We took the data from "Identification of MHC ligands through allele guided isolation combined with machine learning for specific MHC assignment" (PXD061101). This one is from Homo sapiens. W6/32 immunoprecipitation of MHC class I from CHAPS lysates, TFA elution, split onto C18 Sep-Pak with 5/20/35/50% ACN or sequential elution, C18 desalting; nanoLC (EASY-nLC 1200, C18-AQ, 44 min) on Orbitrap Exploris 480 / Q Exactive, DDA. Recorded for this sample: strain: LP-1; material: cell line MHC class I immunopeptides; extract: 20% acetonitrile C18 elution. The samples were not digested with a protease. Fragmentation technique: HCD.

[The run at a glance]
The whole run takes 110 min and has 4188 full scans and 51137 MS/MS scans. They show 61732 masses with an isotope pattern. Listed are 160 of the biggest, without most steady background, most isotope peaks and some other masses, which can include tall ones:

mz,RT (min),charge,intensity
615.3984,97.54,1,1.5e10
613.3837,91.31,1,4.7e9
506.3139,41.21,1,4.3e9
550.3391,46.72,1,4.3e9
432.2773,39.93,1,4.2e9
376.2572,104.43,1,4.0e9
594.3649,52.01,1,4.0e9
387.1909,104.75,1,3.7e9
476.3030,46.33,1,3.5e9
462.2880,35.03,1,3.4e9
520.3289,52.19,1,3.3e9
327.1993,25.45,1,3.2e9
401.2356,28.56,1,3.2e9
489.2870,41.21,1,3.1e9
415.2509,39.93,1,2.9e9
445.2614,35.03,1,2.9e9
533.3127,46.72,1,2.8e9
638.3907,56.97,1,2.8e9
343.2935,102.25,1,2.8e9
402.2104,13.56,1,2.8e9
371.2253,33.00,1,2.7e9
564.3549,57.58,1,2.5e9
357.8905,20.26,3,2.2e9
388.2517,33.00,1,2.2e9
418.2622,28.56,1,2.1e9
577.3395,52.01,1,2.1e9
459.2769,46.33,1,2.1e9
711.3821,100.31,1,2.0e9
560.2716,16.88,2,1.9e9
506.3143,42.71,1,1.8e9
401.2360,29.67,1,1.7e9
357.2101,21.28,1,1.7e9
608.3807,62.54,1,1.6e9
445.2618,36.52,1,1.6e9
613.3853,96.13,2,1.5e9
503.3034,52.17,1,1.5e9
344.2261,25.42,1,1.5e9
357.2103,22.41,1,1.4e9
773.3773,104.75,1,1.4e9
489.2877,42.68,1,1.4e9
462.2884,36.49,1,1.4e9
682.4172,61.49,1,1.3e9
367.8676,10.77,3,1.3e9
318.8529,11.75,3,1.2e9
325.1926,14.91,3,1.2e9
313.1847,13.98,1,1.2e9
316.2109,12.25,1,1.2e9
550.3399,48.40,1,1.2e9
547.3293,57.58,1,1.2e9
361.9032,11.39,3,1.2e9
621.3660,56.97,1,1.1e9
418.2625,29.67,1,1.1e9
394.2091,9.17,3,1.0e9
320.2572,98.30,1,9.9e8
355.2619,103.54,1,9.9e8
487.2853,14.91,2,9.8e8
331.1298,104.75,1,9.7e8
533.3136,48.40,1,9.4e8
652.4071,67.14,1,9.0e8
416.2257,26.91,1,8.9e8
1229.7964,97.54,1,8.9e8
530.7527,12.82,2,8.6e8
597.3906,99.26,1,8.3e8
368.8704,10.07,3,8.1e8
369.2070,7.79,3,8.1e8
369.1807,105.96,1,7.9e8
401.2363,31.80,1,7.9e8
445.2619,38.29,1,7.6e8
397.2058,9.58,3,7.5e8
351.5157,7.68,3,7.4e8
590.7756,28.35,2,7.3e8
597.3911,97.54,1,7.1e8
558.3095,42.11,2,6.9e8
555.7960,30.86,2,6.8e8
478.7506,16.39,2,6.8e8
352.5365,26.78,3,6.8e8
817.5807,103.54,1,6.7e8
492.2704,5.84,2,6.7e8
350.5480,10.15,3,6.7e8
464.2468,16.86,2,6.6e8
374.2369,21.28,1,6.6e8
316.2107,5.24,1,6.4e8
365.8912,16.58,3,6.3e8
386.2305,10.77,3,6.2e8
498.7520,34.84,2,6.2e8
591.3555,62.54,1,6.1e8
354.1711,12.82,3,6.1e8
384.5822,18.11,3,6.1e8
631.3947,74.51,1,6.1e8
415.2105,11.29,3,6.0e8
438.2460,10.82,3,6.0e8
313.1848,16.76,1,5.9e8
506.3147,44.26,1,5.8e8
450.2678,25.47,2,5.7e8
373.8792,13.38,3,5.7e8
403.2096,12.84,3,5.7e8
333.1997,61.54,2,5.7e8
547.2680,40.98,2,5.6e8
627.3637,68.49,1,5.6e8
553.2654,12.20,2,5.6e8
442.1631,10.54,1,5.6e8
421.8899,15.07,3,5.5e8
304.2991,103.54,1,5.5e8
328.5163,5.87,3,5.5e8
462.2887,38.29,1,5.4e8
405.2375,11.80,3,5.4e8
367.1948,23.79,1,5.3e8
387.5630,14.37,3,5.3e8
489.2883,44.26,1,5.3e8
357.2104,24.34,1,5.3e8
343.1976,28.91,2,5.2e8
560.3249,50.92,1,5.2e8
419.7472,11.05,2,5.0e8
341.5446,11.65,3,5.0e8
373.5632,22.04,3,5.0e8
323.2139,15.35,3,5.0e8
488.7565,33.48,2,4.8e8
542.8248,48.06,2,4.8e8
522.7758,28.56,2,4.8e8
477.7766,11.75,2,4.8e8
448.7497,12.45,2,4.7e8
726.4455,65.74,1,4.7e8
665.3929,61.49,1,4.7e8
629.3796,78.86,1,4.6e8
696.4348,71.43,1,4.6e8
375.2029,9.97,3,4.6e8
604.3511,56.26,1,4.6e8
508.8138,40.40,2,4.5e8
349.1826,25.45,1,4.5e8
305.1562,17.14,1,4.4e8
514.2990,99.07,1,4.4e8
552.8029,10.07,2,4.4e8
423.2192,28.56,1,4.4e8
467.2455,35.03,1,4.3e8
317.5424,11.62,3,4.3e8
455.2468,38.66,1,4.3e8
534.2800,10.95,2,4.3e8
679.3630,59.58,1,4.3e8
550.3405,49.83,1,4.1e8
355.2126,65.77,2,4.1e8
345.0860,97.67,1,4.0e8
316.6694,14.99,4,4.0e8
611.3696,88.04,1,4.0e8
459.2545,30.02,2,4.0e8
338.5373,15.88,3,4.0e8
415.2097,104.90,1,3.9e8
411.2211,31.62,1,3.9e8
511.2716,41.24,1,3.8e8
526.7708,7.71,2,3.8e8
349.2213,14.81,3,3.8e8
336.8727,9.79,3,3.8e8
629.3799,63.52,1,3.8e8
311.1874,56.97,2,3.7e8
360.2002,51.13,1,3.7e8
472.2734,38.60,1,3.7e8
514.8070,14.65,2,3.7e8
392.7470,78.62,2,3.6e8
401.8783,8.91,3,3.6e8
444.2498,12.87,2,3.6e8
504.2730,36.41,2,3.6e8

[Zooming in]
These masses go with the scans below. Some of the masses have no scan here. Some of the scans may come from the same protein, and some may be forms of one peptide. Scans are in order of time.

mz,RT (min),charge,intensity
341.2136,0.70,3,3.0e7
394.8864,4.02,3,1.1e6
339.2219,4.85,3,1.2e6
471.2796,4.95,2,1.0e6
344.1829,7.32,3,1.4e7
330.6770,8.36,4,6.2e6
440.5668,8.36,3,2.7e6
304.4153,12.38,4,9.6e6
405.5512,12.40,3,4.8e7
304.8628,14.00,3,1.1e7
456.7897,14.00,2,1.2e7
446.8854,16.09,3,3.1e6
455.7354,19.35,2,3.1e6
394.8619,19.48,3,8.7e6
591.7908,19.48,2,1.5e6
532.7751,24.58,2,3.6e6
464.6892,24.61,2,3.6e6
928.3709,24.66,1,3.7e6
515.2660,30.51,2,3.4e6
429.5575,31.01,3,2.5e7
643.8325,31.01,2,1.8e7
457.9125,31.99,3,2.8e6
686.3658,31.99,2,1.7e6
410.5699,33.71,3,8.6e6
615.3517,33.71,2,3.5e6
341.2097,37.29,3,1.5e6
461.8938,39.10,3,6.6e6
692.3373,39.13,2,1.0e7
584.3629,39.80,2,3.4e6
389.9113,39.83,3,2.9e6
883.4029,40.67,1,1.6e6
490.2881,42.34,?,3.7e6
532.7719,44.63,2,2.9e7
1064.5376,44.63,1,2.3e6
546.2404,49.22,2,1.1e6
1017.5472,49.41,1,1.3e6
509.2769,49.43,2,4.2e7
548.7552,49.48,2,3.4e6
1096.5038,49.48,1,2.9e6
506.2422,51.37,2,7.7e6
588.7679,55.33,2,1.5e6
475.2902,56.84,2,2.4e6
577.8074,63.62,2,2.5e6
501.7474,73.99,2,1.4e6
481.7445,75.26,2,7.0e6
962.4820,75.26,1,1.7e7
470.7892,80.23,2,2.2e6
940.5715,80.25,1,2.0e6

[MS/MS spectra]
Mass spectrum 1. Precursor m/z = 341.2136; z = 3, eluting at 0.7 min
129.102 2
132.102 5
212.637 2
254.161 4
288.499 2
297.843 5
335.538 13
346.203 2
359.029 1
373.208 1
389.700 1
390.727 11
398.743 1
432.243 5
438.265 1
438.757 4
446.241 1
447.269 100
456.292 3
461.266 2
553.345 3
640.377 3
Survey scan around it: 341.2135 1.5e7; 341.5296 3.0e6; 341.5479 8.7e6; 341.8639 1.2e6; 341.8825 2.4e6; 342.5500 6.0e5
Putative peptide: KPRSPPRAL
ID confidence: 99%
From: Retrotransposon-derived protein PEG10 (PEG10, Q86TG7)
Ions assigned: {"y1": 132.102, "internal PR": 254.161, "p-17^3": 335.538, "y7^2": 398.743, "y8-18^2": 438.265, "y8-17^2": 438.757, "y8^2": 447.269, "y4": 456.292, "y5": 553.345, "y6": 640.377}

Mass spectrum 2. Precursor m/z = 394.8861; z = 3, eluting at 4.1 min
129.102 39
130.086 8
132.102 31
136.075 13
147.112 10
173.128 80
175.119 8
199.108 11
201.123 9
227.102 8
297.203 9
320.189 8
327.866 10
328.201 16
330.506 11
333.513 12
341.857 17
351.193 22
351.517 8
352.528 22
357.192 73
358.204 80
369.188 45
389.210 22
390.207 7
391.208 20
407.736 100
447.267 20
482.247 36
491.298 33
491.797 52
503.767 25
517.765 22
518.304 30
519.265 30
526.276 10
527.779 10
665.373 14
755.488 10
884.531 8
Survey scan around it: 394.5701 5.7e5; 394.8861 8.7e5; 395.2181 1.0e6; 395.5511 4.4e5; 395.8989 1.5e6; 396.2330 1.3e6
Putative peptide: no peptide assigned

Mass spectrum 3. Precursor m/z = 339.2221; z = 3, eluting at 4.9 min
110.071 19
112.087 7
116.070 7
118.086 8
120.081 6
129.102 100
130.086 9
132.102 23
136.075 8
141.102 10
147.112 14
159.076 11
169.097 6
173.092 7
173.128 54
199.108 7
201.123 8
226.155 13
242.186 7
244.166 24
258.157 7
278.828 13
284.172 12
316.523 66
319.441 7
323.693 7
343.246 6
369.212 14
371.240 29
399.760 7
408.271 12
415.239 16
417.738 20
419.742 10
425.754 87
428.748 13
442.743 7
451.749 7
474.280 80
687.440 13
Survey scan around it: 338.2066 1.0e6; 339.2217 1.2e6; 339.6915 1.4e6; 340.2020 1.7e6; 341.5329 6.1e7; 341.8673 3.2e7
Putative peptide: SLKTTLKPK
ID confidence: 99%
From: SIN3-HDAC complex-associated factor (SINHCAF, Q9NP50)
Ions assigned: {"y1-18": 129.102, "y1-17": 130.086, "y1": 147.112, "a2": 173.128, "b2": 201.123, "y2-18": 226.155, "y2": 244.166, "y7-17^2": 399.760, "y7^2": 408.271, "y6": 687.440}

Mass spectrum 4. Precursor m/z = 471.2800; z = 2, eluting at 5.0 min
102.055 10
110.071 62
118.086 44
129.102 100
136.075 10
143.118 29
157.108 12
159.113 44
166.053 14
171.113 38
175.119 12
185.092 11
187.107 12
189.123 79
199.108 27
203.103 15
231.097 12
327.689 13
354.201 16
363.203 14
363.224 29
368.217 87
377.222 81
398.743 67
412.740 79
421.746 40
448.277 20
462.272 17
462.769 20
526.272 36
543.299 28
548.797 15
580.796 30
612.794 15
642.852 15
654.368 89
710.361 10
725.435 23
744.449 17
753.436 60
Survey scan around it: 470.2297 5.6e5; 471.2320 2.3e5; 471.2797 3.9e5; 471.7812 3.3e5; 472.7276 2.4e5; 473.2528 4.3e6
Putative peptide: RPNGTKVAV
ID confidence: 80%
From: Atlastin-2 (ATL2, Q8NHH9), if the peptide is right
Ions assigned: {"y1": 118.086, "y2-18": 171.113, "y2": 189.123, "b6^2": 327.689, "b7-18^2": 368.217, "b7^2": 377.222, "b8^2": 412.740, "p-18^2": 462.272, "p-17^2": 462.769, "b5": 526.272, "b6": 654.368, "b7": 753.436}

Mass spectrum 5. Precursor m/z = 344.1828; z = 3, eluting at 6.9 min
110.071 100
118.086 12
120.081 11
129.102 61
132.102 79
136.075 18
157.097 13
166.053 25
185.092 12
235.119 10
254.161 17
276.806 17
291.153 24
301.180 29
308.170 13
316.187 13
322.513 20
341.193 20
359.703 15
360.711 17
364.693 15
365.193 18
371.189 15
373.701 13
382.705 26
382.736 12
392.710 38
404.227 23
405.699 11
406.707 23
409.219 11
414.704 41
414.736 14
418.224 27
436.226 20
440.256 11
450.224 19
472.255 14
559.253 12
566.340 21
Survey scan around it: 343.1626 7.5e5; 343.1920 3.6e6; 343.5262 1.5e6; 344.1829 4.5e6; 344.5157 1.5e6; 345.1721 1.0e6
Putative peptide: SPRPKM(ox)DAI
ID confidence: 99%
From: Heterochromatin protein 1-binding protein 3 (HP1BP3, Q5SSJ5)
Ions assigned: {"y1": 132.102, "a2": 157.097, "b2": 185.092, "b3": 341.193, "b7-18^2": 405.699, "b7^2": 414.704, "y8-64^2": 440.256, "b8^2": 450.224, "y8^2": 472.255, "internal PKM(ox)DA": 559.253, "b5": 566.340}

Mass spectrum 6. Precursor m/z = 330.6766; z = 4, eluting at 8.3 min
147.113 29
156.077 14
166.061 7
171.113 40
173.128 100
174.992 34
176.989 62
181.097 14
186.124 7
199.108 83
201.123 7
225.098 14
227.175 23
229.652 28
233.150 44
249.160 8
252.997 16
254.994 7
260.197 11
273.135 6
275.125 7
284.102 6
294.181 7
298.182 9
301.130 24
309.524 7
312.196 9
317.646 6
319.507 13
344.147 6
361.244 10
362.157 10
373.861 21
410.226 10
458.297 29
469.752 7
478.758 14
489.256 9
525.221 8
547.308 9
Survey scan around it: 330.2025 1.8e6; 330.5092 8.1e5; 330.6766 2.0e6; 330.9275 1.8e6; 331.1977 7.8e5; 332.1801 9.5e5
Putative peptide: SIYHSHHPTLK
ID confidence: 99%
From: Dynamin-like GTPase OPA1, mitochondrial (OPA1, O60313)
Ions assigned: {"y1": 147.113, "a2": 173.128, "b2": 201.123, "y4^2": 229.652, "y2": 260.197, "y5^2": 298.182, "y8^3": 319.507, "internal HSH-18": 344.147, "y3": 361.244, "internal HSH": 362.157, "y9^3": 373.861, "y7^2": 410.226, "y4": 458.297, "y8-18^2": 469.752, "y8^2": 478.758, "internal YHSH": 525.221}

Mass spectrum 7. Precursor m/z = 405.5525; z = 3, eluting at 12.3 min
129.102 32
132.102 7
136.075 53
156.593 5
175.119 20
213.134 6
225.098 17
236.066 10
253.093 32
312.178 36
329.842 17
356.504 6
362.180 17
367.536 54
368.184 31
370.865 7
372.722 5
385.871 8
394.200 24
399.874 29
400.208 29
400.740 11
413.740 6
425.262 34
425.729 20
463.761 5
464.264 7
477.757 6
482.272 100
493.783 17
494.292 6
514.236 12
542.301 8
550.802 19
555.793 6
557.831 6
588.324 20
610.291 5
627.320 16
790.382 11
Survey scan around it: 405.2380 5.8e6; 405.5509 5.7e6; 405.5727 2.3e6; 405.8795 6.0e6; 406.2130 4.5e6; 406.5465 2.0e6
Putative peptide: NNRELYIHR
ID confidence: 99%
From: Eukaryotic initiation factor 4A-III (EIF4A3, P38919)
Ions assigned: {"imm. Y": 136.075, "y2^2": 156.593, "y1": 175.119, "y3^2": 213.134, "y2": 312.178, "y8^3": 367.536, "p-17^3": 399.874, "p-17^3 13C": 400.208, "y3": 425.262, "y7^2": 493.783, "b4": 514.236, "y8^2": 550.802, "y4": 588.324, "b5-17": 610.291, "b5": 627.320, "b6": 790.382}

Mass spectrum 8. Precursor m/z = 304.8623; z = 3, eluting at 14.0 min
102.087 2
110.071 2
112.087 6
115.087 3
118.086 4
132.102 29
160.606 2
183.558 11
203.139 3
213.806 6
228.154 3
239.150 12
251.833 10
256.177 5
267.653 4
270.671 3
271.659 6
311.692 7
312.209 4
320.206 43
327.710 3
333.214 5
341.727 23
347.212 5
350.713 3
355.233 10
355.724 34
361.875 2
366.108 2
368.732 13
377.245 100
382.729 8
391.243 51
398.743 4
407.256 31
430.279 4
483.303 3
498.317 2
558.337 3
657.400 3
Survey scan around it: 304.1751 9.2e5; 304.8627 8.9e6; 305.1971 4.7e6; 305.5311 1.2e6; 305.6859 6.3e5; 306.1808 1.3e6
Putative peptide: VRVQRAAL
ID confidence: 98%
From: Integrator complex assembly factor BRAT1 (BRAT1, Q6PJG6)
Ions assigned: {"imm. R-17": 112.087, "y1": 132.102, "y2": 203.139, "b2-17": 239.150, "b2": 256.177, "b5-17^2": 311.692, "b5^2": 320.206, "b6-17^2": 347.212, "b6^2": 355.724, "b7-17^2": 382.729, "b7^2": 391.243, "y7-17^2": 398.743, "y7^2": 407.256, "y4": 430.279, "b4": 483.303, "y5": 558.337, "y6": 657.400}

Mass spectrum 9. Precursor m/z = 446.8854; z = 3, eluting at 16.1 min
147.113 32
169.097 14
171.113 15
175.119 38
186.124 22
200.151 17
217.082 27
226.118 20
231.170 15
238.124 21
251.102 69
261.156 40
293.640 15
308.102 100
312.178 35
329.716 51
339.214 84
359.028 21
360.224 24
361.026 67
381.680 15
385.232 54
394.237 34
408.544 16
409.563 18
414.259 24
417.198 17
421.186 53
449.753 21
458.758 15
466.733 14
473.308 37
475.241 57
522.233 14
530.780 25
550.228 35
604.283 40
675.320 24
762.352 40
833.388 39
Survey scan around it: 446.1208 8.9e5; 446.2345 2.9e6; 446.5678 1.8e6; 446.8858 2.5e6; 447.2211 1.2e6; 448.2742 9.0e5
Putative peptide: DYKVASAEYHR
ID confidence: 99%
From: Mortality factor 4-like protein 2 (MORF4L2, Q15014)
Ions assigned: {"y1": 175.119, "y3^2": 238.124, "a2": 251.102, "y4-18^2": 293.640, "y2": 312.178, "y6^2": 381.680, "y10^3": 408.544, "y7^2": 417.198, "y8^2": 466.733, "y3": 475.241, "y9^2": 530.780, "y4": 604.283, "y5": 675.320, "y6": 762.352, "y7": 833.388}

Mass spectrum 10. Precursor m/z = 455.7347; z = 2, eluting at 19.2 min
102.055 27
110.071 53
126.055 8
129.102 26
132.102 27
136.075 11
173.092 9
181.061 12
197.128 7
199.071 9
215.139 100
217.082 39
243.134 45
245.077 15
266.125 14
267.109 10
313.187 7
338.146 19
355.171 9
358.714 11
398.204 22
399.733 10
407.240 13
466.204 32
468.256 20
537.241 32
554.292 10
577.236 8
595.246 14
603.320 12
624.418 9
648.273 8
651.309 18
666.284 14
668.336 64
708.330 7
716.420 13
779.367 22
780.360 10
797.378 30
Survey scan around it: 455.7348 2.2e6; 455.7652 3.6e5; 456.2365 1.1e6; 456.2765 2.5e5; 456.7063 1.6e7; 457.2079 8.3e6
Putative peptide: ELAEHQAI
ID confidence: 90%
Competing matches: LEAEHQAI (5%)
The peaks leave doubt about the order of one residue pair.
From: Testis-specific expressed protein 55 (TEX55, Q96M34)
Ions assigned for the first candidate: {"a1": 102.055, "imm. H": 110.071, "y1": 132.102, "a2": 215.139, "b2": 243.134, "internal HQ": 266.125, "internal EH": 267.109, "y3-18": 313.187, "internal AEH": 338.146, "internal AEHQ": 466.204, "y4": 468.256, "y6-17": 651.309, "y6": 668.336, "b6": 708.330, "b7": 779.367}

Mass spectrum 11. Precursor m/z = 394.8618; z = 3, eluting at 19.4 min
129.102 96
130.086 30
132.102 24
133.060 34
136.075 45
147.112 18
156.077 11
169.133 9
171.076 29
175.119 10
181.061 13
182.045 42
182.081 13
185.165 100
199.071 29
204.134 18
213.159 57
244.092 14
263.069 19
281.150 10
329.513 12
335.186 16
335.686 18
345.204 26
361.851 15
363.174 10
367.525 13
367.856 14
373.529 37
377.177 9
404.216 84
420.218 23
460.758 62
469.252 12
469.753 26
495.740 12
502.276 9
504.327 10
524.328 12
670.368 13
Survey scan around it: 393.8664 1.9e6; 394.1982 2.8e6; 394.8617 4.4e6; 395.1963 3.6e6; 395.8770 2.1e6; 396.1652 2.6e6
Putative peptide: DM(ox)LHRFYGK
ID confidence: 99%
From: Ras GTPase-activating protein-binding protein 1 (G3BP1, Q13283)
Ions assigned: {"y1-18": 129.102, "y1-17": 130.086, "imm. Y": 136.075, "y1": 147.112, "b2-64": 199.071, "y2": 204.134, "b2": 263.069, "y5^2": 335.686, "p-64^3": 373.529, "y6^2": 404.216, "y7^2": 460.758, "y5": 670.368}

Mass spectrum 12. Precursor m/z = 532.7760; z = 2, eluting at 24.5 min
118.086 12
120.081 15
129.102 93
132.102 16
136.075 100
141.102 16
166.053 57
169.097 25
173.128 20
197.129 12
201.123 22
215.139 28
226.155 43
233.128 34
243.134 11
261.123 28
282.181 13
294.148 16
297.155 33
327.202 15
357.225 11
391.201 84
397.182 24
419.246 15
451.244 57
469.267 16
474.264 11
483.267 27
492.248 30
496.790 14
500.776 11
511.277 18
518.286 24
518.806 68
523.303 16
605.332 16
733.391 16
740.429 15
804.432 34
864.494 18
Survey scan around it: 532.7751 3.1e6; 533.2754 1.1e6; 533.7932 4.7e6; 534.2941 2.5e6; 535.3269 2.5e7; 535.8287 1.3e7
Putative peptide: YPAQITPKM(ox)
ID confidence: 99%
From: tRNA-dihydrouridine(20) synthase [NAD(P)+]-like (DUS2, Q9NX74)
Ions assigned: {"imm. Y": 136.075, "internal PA-28": 141.102, "y1": 166.053, "internal PA": 169.097, "internal IT-18": 197.129, "internal IT": 215.139, "internal PK": 226.155, "a2": 233.128, "b2": 261.123, "y2": 294.148, "internal PAQ": 297.155, "y3-64": 327.202, "y3": 391.201, "y8-64^2": 419.246, "y8^2": 451.244, "y4": 492.248, "p-64^2": 500.776, "y5": 605.332, "y6": 733.391, "y7-64": 740.429, "y7": 804.432}

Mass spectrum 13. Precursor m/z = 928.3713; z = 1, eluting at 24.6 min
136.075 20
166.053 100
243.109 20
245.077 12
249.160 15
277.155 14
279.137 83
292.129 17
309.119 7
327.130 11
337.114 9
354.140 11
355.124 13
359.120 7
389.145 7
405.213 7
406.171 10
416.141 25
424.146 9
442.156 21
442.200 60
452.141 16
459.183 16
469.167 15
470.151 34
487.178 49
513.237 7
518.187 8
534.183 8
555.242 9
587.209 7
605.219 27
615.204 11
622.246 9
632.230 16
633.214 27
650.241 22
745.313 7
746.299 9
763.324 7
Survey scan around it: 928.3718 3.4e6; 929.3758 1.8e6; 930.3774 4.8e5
Putative peptide: DENGAYLM(ox)
ID confidence: 99%
From: Serine hydroxymethyltransferase, cytosolic (SHMT1, P34896)
Ions assigned: {"imm. Y": 136.075, "y1": 166.053, "internal NGA": 243.109, "b2": 245.077, "internal YL-28": 249.160, "internal YL": 277.155, "y2": 279.137, "internal GAY": 292.129, "b3": 359.120, "internal GAYL": 405.213, "internal NGAY": 406.171, "b4": 416.141, "y3": 442.200, "a5": 459.183, "b5-18": 469.167, "b5-17": 470.151, "b5": 487.178, "y4": 513.237, "a6": 622.246, "b6-18": 632.230, "b6-17": 633.214, "b6": 650.241, "b7-18": 745.313, "b7-17": 746.299, "b7": 763.324}

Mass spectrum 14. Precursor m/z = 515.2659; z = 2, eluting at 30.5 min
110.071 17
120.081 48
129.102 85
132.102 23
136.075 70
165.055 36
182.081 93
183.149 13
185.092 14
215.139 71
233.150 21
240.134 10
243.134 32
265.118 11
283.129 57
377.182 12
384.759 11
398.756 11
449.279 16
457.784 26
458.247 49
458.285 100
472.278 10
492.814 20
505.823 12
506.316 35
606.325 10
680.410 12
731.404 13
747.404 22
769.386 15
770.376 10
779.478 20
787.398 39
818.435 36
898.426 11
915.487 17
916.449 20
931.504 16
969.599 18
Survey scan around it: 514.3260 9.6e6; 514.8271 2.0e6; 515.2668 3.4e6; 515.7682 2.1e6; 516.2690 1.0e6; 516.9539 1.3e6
Putative peptide: LEKTFQTY
ID confidence: 99%
From: 5'-3' exonuclease PLD4 (PLD4, Q96BZ4)
Ions assigned: {"imm. F": 120.081, "imm. Y": 136.075, "y1": 182.081, "a2": 215.139, "b2": 243.134, "y2-18": 265.118, "y2": 283.129, "internal TFQ": 377.182, "b4": 472.278, "b6": 747.404, "y6-18": 769.386, "y6-17": 770.376, "y6": 787.398, "y7-18": 898.426, "y7": 916.449}

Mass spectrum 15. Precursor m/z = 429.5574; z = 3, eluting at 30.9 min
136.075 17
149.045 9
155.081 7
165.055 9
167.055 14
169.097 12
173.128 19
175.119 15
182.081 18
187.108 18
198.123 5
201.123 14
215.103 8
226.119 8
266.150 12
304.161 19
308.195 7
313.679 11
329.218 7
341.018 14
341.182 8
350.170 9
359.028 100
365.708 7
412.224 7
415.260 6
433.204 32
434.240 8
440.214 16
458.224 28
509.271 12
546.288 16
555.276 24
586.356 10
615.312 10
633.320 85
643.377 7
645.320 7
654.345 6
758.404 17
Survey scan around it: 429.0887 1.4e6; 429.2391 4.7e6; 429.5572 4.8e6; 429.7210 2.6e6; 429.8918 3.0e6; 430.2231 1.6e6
Putative peptide: DVKDPVSIEER
ID confidence: 99%
From: Eukaryotic translation initiation factor 3 subunit B (EIF3B, P55884)
Ions assigned: {"internal SI-28": 173.128, "y1": 175.119, "a2": 187.108, "internal SI": 201.123, "b2": 215.103, "y2": 304.161, "internal KDP": 341.182, "y3": 433.204, "b4-18": 440.214, "b4": 458.224, "y4": 546.288, "b5": 555.276, "y5-18": 615.312, "y5": 633.320, "b6": 654.345}

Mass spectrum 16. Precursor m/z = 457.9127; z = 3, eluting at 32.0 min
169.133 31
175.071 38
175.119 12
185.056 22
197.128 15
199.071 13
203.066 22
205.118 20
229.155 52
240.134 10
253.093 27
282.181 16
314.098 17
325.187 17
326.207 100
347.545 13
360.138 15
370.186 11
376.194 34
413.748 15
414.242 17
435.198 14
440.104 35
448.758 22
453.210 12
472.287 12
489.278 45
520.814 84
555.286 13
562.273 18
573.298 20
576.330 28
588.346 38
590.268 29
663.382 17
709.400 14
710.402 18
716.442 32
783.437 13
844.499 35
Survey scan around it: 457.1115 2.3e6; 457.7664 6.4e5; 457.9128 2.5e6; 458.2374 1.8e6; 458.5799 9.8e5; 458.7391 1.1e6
Putative peptide: DSEPVQKVLSNR
ID confidence: 99%
From: Ras GTPase-activating protein-binding protein 1 (G3BP1, Q13283)
Ions assigned: {"internal PV-28": 169.133, "a2": 175.071, "y1": 175.119, "b2-18": 185.056, "internal PV": 197.128, "b2": 203.066, "b3-18": 314.098, "internal PVQ": 325.187, "y9^3": 347.545, "y3": 376.194, "y7-18^2": 413.748, "y7-17^2": 414.242, "y8^2": 472.287, "y4": 489.278, "y9^2": 520.814, "y10-18^2": 576.330, "y5": 588.346, "y6": 716.442, "y7": 844.499}

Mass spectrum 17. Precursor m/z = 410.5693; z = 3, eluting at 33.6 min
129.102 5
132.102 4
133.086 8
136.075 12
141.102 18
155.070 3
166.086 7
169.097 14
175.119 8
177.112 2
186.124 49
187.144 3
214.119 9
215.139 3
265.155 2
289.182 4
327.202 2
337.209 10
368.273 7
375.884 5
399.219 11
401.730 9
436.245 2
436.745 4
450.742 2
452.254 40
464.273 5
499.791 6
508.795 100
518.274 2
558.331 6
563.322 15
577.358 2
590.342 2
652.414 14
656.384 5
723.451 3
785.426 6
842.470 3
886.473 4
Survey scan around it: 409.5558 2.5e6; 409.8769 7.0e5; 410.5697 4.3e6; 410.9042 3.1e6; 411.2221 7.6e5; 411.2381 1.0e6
Putative peptide: NVLTESARIAR
ID confidence: 99%
From: Glutamine amidotransferase-like class 1 domain-containing protein 3, mitochondrial (GATD3, P0DPI2)
Ions assigned: {"y1": 175.119, "a2": 186.124, "internal LT-28": 187.144, "b2": 214.119, "internal LT": 215.139, "b3": 327.202, "y6^2": 337.209, "y7^2": 401.730, "y8^2": 452.254, "y9-18^2": 499.791, "y9^2": 508.795, "y10^2": 558.331, "y6-17": 656.384, "y7-17": 785.426, "y8-17": 886.473}

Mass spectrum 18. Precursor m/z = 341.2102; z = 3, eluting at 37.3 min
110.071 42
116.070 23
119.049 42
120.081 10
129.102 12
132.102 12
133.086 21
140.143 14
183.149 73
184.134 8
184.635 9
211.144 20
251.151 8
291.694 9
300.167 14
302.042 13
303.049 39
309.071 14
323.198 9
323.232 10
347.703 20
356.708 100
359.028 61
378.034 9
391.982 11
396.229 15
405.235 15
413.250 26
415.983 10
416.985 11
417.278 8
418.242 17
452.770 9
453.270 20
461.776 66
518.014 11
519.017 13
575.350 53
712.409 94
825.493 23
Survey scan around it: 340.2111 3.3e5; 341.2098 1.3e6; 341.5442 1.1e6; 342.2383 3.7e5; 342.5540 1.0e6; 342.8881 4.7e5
Putative peptide: VPLHSRISL
ID confidence: 99%
From: Pre-rRNA-processing protein TSR1 homolog (TSR1, Q2NL82)
Ions assigned: {"imm. H": 110.071, "y1": 132.102, "internal PL-28": 183.149, "internal PL": 211.144, "internal LH": 251.151, "y6-18^2": 347.703, "y6^2": 356.708, "y7^2": 413.250, "y8-18^2": 452.770, "y8^2": 461.776, "y5": 575.350, "y6": 712.409, "y7": 825.493}

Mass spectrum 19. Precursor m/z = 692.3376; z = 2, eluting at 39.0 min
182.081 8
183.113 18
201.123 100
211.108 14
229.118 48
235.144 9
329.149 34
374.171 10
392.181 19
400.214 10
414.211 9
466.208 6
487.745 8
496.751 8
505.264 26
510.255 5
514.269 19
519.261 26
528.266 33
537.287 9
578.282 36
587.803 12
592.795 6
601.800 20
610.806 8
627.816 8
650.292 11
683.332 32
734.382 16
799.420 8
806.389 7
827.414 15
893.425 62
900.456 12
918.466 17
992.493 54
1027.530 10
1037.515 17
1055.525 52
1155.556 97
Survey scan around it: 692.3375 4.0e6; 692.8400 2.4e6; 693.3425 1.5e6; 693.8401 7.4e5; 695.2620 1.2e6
Putative peptide: EVYVSRPSHFY
ID confidence: 99%
From: Signal transducer and activator of transcription 2 (STAT2, P52630)
Ions assigned: {"y1": 182.081, "a2": 201.123, "b2-18": 211.108, "b2": 229.118, "y2": 329.149, "b3-18": 374.171, "b3": 392.181, "y3": 466.208, "y8-18^2": 487.745, "y8^2": 496.751, "b9-18^2": 519.261, "b9^2": 528.266, "b5": 578.282, "b10-18^2": 592.795, "b10^2": 601.800, "y10^2": 627.816, "y5": 650.292, "p-18^2": 683.332, "b6": 734.382, "y6": 806.389, "y7": 893.425, "b8-18": 900.456, "b8": 918.466, "y8": 992.493, "a9": 1027.530, "b9-18": 1037.515, "b9": 1055.525, "y9": 1155.556}

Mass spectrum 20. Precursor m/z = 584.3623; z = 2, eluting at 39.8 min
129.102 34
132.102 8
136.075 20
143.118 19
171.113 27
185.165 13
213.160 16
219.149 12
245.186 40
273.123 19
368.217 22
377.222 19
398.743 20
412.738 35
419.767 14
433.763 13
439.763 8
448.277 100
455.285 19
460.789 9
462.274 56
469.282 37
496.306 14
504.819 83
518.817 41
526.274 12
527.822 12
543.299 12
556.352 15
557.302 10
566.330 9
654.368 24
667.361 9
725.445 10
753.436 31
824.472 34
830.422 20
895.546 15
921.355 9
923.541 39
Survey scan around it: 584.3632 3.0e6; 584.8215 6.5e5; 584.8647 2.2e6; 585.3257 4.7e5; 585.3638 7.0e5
Putative peptide: RPNGTKVAVLL
ID confidence: 99%
From: Atlastin-2 (ATL2, Q8NHH9)
Ions assigned: {"y1": 132.102, "y2": 245.186, "b7-18^2": 368.217, "b7^2": 377.222, "b8^2": 412.738, "b9^2": 462.274, "b10^2": 518.817, "b5": 526.274, "b6": 654.368, "a7": 725.445, "b7": 753.436, "b8": 824.472, "a9": 895.546, "b9": 923.541}

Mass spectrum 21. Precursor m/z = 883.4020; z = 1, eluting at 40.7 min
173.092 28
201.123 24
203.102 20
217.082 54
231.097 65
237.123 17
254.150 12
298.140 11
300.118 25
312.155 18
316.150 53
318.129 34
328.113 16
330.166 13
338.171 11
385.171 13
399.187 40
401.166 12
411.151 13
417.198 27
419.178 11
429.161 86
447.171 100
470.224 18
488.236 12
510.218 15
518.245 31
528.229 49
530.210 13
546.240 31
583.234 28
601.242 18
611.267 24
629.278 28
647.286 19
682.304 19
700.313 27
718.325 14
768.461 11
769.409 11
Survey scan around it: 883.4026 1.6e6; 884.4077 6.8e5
Putative peptide: TESEVTAF
ID confidence: 85%
Competing matches: ETVSETAF (10%)
The evidence is split between these peptides.
From: Adenosine kinase (ADK, P55263)
Ions assigned for the first candidate: {"internal TA": 173.092, "internal VT": 201.123, "a2": 203.102, "internal ES": 217.082, "b2": 231.097, "y2": 237.123, "internal SEV-18": 298.140, "internal EVT-18": 312.155, "internal SEV": 316.150, "b3": 318.129, "internal EVT": 330.166, "y3": 338.171, "internal SEVT": 417.198, "a4": 419.178, "b4-18": 429.161, "b4": 447.171, "a5": 518.245, "b5-18": 528.229, "b5": 546.240, "b6-18": 629.278, "b6": 647.286, "b7-18": 700.313, "b7": 718.325}

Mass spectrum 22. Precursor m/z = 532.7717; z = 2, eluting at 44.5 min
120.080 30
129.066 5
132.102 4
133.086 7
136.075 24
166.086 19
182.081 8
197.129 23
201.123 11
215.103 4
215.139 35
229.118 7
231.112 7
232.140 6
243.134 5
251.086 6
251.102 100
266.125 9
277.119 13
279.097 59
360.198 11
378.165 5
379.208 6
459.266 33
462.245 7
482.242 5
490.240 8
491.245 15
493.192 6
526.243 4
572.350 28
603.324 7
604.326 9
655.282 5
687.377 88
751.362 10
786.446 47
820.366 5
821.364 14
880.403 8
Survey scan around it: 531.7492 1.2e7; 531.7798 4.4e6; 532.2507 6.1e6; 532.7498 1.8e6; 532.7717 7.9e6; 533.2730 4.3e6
Putative peptide: DYVDIVQGR
ID confidence: 99%
From: Procollagen-lysine,2-oxoglutarate 5-dioxygenase 1 (PLOD1, Q02809)
Ions assigned: {"imm. Y": 136.075, "internal DI-28": 201.123, "internal VD": 215.103, "internal DI": 229.118, "y2": 232.140, "a2": 251.102, "b2": 279.097, "y3": 360.198, "b3": 378.165, "y4": 459.266, "b4": 493.192, "y5": 572.350, "y6": 687.377, "y7": 786.446}

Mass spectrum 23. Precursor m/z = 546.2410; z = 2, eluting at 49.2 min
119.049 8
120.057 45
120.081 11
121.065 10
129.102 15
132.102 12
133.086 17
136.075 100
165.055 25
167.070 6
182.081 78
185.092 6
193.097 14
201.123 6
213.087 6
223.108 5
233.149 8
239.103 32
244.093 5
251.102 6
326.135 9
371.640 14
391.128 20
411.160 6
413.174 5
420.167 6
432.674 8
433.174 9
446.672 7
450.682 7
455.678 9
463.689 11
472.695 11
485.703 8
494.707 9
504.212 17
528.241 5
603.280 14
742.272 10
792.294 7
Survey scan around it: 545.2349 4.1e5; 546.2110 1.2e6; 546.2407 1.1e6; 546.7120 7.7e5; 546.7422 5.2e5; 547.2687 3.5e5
Putative peptide: NEM(ox)LVYSGY
ID confidence: 99%
From: Phosphatidylinositol 4-phosphate 3-kinase C2 domain-containing subunit alpha (PIK3C2A, O00443)
Ions assigned: {"imm. Y": 136.075, "y1": 182.081, "internal YS-28": 223.108, "y2": 239.103, "b2": 244.093, "internal YS": 251.102, "y3": 326.135, "b3": 391.128, "b4": 504.212, "b5": 603.280}

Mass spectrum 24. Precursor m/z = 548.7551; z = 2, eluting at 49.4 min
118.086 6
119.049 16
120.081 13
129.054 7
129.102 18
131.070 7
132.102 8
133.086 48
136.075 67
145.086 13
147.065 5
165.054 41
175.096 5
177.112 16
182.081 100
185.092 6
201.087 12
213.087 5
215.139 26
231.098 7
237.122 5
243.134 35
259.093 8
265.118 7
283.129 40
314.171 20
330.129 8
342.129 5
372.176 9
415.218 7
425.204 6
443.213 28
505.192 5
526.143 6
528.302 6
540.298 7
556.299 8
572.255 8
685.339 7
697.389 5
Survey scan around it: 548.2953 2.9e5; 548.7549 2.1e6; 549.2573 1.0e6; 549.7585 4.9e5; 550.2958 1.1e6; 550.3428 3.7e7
Putative peptide: LEAEIEETY
ID confidence: 99%
From: Atlastin-2 (ATL2, Q8NHH9)
Ions assigned: {"imm. Y": 136.075, "y1": 182.081, "internal EA": 201.087, "internal ET-18": 213.087, "a2": 215.139, "internal ET": 231.098, "b2": 243.134, "internal EE": 259.093, "y2-18": 265.118, "y2": 283.129, "b3": 314.171, "internal EAE": 330.129, "internal EIE": 372.176, "a4": 415.218, "b4-18": 425.204, "b4": 443.213, "a5": 528.302, "b5": 556.299, "b6": 685.339}

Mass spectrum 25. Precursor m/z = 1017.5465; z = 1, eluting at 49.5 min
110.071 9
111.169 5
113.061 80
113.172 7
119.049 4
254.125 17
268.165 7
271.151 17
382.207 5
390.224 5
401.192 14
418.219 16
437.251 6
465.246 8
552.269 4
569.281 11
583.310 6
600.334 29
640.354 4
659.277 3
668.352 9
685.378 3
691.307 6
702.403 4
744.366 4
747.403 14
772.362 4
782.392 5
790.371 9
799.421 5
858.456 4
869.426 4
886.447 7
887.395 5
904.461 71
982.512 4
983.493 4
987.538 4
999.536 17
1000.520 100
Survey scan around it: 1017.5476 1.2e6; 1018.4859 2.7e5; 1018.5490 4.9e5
Putative peptide: NRFPAVNSL
ID confidence: 99%
From: Golgi SNAP receptor complex member 1 (GOSR1, O95249)
Ions assigned: {"internal PAV": 268.165, "b2": 271.151, "internal PAVN": 382.207, "a3": 390.224, "b3": 418.219, "b5-17": 569.281, "y6-17": 583.310, "y6": 600.334, "b6-17": 668.352, "b6": 685.378, "y7": 747.403, "b7-17": 782.392, "b7": 799.421, "a8": 858.456, "b8-17": 869.426, "b8": 886.447, "p-18": 999.536, "p-17": 1000.520}

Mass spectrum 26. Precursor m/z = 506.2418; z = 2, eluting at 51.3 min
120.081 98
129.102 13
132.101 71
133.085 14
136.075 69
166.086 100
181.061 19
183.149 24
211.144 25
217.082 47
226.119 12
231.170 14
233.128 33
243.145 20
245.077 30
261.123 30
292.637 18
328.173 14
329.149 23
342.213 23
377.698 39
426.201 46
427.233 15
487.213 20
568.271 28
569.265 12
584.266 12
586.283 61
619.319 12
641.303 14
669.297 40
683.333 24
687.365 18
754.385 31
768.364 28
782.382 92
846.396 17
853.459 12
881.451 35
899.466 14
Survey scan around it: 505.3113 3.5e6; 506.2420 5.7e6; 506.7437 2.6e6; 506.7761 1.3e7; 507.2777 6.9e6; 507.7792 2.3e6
Putative peptide: DENKVPYF
ID confidence: 99%
From: H/ACA ribonucleoprotein complex subunit 1 (GAR1, Q9NY12)
Ions assigned: {"imm. F": 120.081, "imm. Y": 136.075, "y1": 166.086, "a2": 217.082, "internal PY-28": 233.128, "internal NK": 243.145, "b2": 245.077, "internal PY": 261.123, "y2": 329.149, "internal NKV": 342.213, "y3": 426.201, "b4": 487.213, "b5-18": 568.271, "b5": 586.283, "b6": 683.333, "b7": 846.396}
Probably co-isolated: IPVHDGYVL, 2+, precursor 506.78. Ions: y1 132.101, b2 211.144, y2 231.170, b6 619.319, b7 782.382, b8 881.451, y8 899.466

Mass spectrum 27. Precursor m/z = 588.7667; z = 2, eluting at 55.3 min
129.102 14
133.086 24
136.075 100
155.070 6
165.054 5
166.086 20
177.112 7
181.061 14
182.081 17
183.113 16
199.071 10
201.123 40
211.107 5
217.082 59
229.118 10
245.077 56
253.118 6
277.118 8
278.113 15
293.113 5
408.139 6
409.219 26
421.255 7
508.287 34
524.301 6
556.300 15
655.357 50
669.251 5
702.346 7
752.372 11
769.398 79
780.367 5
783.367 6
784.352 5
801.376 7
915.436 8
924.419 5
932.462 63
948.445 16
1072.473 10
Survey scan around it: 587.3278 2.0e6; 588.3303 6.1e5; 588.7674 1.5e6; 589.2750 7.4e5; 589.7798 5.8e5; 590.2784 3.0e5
Putative peptide: DEYNFVRAY
ID confidence: 99%
From: Homeodomain-interacting protein kinase 3 (HIPK3, Q9H422)
Ions assigned: {"imm. Y": 136.075, "y1": 182.081, "a2": 217.082, "b2": 245.077, "y2": 253.118, "internal YN": 278.113, "internal EY": 293.113, "b3": 408.139, "y3": 409.219, "y4": 508.287, "y5": 655.357, "b5": 669.251, "y6-17": 752.372, "y6": 769.398, "y7-17": 915.436, "b7": 924.419, "y7": 932.462}

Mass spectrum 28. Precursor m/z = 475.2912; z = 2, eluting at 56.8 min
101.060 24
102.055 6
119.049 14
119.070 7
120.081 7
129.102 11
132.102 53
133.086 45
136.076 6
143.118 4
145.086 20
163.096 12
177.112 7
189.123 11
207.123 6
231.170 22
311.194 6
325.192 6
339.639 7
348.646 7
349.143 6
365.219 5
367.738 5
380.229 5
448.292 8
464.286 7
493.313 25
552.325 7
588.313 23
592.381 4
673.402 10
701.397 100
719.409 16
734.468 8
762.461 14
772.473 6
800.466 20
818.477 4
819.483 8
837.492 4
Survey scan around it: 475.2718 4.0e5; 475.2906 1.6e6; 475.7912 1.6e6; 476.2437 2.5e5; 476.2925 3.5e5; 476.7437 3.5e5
Putative peptide: LPGPKEPVL
ID confidence: 25%
Competing matches: TQKTFIVL (20%)
The evidence is split between these peptides.
From: Atos homolog protein B (ATOSB, Q7L5A3), if the peptide is right
Ions assigned for the first candidate: {"imm. E": 102.055, "y1": 132.102, "y2": 231.170, "b4": 365.219, "internal PGPK": 380.229, "b5": 493.313, "b7-18": 701.397, "b7": 719.409, "b8-18": 800.466, "b8": 818.477}

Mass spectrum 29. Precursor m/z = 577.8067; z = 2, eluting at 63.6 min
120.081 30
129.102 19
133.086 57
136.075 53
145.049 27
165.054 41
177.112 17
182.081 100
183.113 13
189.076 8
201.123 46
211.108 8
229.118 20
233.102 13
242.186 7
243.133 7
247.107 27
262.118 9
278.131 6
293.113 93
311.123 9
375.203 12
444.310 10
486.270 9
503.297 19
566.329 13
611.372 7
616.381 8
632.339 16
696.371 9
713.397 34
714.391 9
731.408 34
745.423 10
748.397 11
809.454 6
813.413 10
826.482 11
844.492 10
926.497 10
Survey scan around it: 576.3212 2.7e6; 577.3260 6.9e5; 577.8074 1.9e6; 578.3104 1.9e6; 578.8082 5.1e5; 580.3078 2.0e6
Putative peptide: unknown

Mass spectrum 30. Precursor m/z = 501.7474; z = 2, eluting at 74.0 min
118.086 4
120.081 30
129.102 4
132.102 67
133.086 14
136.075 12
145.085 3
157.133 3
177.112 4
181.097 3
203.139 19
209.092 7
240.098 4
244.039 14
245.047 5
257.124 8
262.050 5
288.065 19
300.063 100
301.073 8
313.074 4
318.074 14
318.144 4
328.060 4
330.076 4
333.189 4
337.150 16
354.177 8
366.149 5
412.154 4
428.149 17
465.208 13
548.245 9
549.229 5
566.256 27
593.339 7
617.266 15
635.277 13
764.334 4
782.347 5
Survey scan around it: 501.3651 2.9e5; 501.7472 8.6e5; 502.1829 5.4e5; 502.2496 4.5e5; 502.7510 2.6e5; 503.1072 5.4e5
Putative peptide: (pyro)-QPQQTSFAL
ID confidence: 99%
From: Uncharacterized protein C8orf76 (C8orf76, Q96K31) (or a close relative)
Ions assigned: {"imm. F": 120.081, "y1": 132.102, "a2": 181.097, "y2": 203.139, "b2": 209.092, "internal QQ": 257.124, "b3": 337.150, "internal PQQ": 354.177, "b4": 465.208, "b5-18": 548.245, "b5-17": 549.229, "b5": 566.256, "b6-18": 635.277, "b7-18": 782.347}

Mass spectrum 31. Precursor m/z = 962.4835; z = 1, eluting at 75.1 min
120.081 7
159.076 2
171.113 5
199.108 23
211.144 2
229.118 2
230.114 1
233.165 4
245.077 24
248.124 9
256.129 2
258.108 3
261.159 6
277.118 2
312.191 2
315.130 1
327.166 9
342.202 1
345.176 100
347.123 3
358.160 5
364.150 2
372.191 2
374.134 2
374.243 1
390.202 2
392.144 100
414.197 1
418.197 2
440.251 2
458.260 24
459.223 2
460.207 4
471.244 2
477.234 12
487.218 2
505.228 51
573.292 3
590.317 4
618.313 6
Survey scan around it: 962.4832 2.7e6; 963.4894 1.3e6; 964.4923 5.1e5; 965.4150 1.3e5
Putative peptide: DEFILPTGA
ID confidence: 99%
From: Mitochondrial import inner membrane translocase subunit Tim23B (TIMM23B, Q5SRD1) (or a close relative)
Ions assigned: {"imm. F": 120.081, "internal TG": 159.076, "internal PT-28": 171.113, "internal PT": 199.108, "internal LP": 211.144, "y3-18": 230.114, "internal FI-28": 233.165, "b2": 245.077, "y3": 248.124, "internal PTG": 256.129, "internal FI": 261.159, "internal EF": 277.118, "internal LPT": 312.191, "y4-18": 327.166, "y4": 345.176, "a3": 364.150, "internal EFI-18": 372.191, "internal FIL": 374.243, "internal EFI": 390.202, "b3": 392.144, "y5-18": 440.251, "y5": 458.260, "a4": 477.234, "b4-18": 487.218, "b4": 505.228, "a5": 590.317, "b5": 618.313}

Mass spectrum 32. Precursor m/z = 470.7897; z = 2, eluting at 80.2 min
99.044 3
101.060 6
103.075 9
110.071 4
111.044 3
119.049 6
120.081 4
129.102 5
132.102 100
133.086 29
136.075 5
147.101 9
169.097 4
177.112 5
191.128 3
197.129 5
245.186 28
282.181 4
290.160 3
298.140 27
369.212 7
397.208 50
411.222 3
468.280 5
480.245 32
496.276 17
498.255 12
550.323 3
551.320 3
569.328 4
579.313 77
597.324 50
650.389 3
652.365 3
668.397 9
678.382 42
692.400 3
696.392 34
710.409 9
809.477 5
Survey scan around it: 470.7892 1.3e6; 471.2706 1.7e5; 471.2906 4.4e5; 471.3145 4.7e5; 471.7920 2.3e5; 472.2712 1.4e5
Putative peptide: VPAEVTVIL
ID confidence: 98%
From: Enolase-phosphatase E1 (ENOPH1, Q9UHY7)
Ions assigned: {"y1": 132.102, "internal PA": 169.097, "b2": 197.129, "y2": 245.186, "internal PAE": 298.140, "a4": 369.212, "b4": 397.208, "a5": 468.280, "b5": 496.276, "internal PAEVT": 498.255, "a6": 569.328, "b6-18": 579.313, "b6": 597.324, "a7": 668.397, "b7-18": 678.382, "b7": 696.392, "b8": 809.477}

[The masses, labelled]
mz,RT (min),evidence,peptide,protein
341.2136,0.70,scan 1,KPRSPPRAL,PEG10
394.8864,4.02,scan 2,unassigned,-
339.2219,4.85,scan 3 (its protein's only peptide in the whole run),SLKTTLKPK,SINHCAF (rests on one peptide)
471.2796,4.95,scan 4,RPNGTKVAV (uncertain),"ATL2, if the peptide is right"
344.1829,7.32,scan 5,SPRPKM(ox)DAI,HP1BP3
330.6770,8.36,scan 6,SIYHSHHPTLK,OPA1
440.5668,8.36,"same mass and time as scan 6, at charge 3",SIYHSHHPTLK,OPA1
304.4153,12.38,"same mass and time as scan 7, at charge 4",NNRELYIHR,EIF4A3
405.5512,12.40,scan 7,NNRELYIHR,EIF4A3
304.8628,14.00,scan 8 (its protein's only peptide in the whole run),VRVQRAAL,BRAT1 (rests on one peptide)
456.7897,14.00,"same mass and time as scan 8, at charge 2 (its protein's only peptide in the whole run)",VRVQRAAL,BRAT1 (rests on one peptide)
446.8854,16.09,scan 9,DYKVASAEYHR,MORF4L2
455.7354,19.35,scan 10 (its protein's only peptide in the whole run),ELAEHQAI,TEX55 (rests on one peptide)
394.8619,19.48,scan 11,DM(ox)LHRFYGK,G3BP1
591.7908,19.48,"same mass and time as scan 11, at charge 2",DM(ox)LHRFYGK,G3BP1
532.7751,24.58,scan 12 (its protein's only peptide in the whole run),YPAQITPKM(ox),DUS2 (rests on one peptide)
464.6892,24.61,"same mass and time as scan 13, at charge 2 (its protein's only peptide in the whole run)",DENGAYLM(ox),SHMT1 (rests on one peptide)
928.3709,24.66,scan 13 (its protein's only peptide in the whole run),DENGAYLM(ox),SHMT1 (rests on one peptide)
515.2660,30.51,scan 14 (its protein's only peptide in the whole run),LEKTFQTY,PLD4 (rests on one peptide)
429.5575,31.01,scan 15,DVKDPVSIEER,EIF3B
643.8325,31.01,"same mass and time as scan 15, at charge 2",DVKDPVSIEER,EIF3B
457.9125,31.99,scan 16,DSEPVQKVLSNR,G3BP1
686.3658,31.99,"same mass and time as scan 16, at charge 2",DSEPVQKVLSNR,G3BP1
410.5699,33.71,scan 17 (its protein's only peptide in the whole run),NVLTESARIAR,GATD3 (rests on one peptide)
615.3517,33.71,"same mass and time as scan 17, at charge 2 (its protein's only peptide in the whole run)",NVLTESARIAR,GATD3 (rests on one peptide)
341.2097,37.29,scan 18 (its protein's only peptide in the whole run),VPLHSRISL,TSR1 (rests on one peptide)
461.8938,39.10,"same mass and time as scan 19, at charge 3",EVYVSRPSHFY,STAT2
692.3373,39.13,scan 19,EVYVSRPSHFY,STAT2
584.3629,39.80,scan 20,RPNGTKVAVLL,ATL2
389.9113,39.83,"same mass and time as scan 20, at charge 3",RPNGTKVAVLL,ATL2
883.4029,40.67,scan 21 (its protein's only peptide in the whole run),TESEVTAF,ADK (rests on one peptide)
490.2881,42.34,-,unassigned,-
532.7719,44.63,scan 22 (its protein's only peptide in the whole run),DYVDIVQGR,PLOD1 (rests on one peptide)
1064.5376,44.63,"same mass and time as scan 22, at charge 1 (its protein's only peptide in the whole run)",DYVDIVQGR,PLOD1 (rests on one peptide)
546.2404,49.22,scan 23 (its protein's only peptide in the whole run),NEM(ox)LVYSGY,PIK3C2A (rests on one peptide)
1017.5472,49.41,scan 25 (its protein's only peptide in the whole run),NRFPAVNSL,GOSR1 (rests on one peptide)
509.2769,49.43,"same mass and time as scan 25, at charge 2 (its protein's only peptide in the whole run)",NRFPAVNSL,GOSR1 (rests on one peptide)
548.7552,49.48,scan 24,LEAEIEETY,ATL2
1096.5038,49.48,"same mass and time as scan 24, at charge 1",LEAEIEETY,ATL2
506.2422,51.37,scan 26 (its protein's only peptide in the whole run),DENKVPYF,GAR1 (rests on one peptide)
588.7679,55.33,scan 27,DEYNFVRAY,HIPK3
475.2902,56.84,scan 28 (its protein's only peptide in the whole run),LPGPKEPVL (only a guess),"ATOSB, if the peptide is right (rests on one peptide)"
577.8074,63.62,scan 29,unassigned,-
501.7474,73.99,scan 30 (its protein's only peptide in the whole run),(pyro)-QPQQTSFAL,C8orf76 (or a close relative) (rests on one peptide)
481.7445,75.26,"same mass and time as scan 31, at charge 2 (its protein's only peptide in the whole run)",DEFILPTGA,TIMM23B (or a close relative) (rests on one peptide)
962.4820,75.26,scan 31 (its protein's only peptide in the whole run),DEFILPTGA,TIMM23B (or a close relative) (rests on one peptide)
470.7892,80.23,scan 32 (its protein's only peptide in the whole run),VPAEVTVIL,ENOPH1 (rests on one peptide)
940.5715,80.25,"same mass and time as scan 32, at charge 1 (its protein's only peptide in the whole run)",VPAEVTVIL,ENOPH1 (rests on one peptide)

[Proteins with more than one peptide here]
- Scans 11 and 16: 2 peptides of Ras GTPase-activating protein-binding protein 1 (G3BP1, Q13283). These scans cover residues 28-36 and 387-398 of its 466 residues.
- Scans 20 and 24: 2 peptides of Atlastin-2 (ATL2, Q8NHH9). These scans cover residues 161-171 and 448-456 of its 583 residues. Scan 4 may belong here too.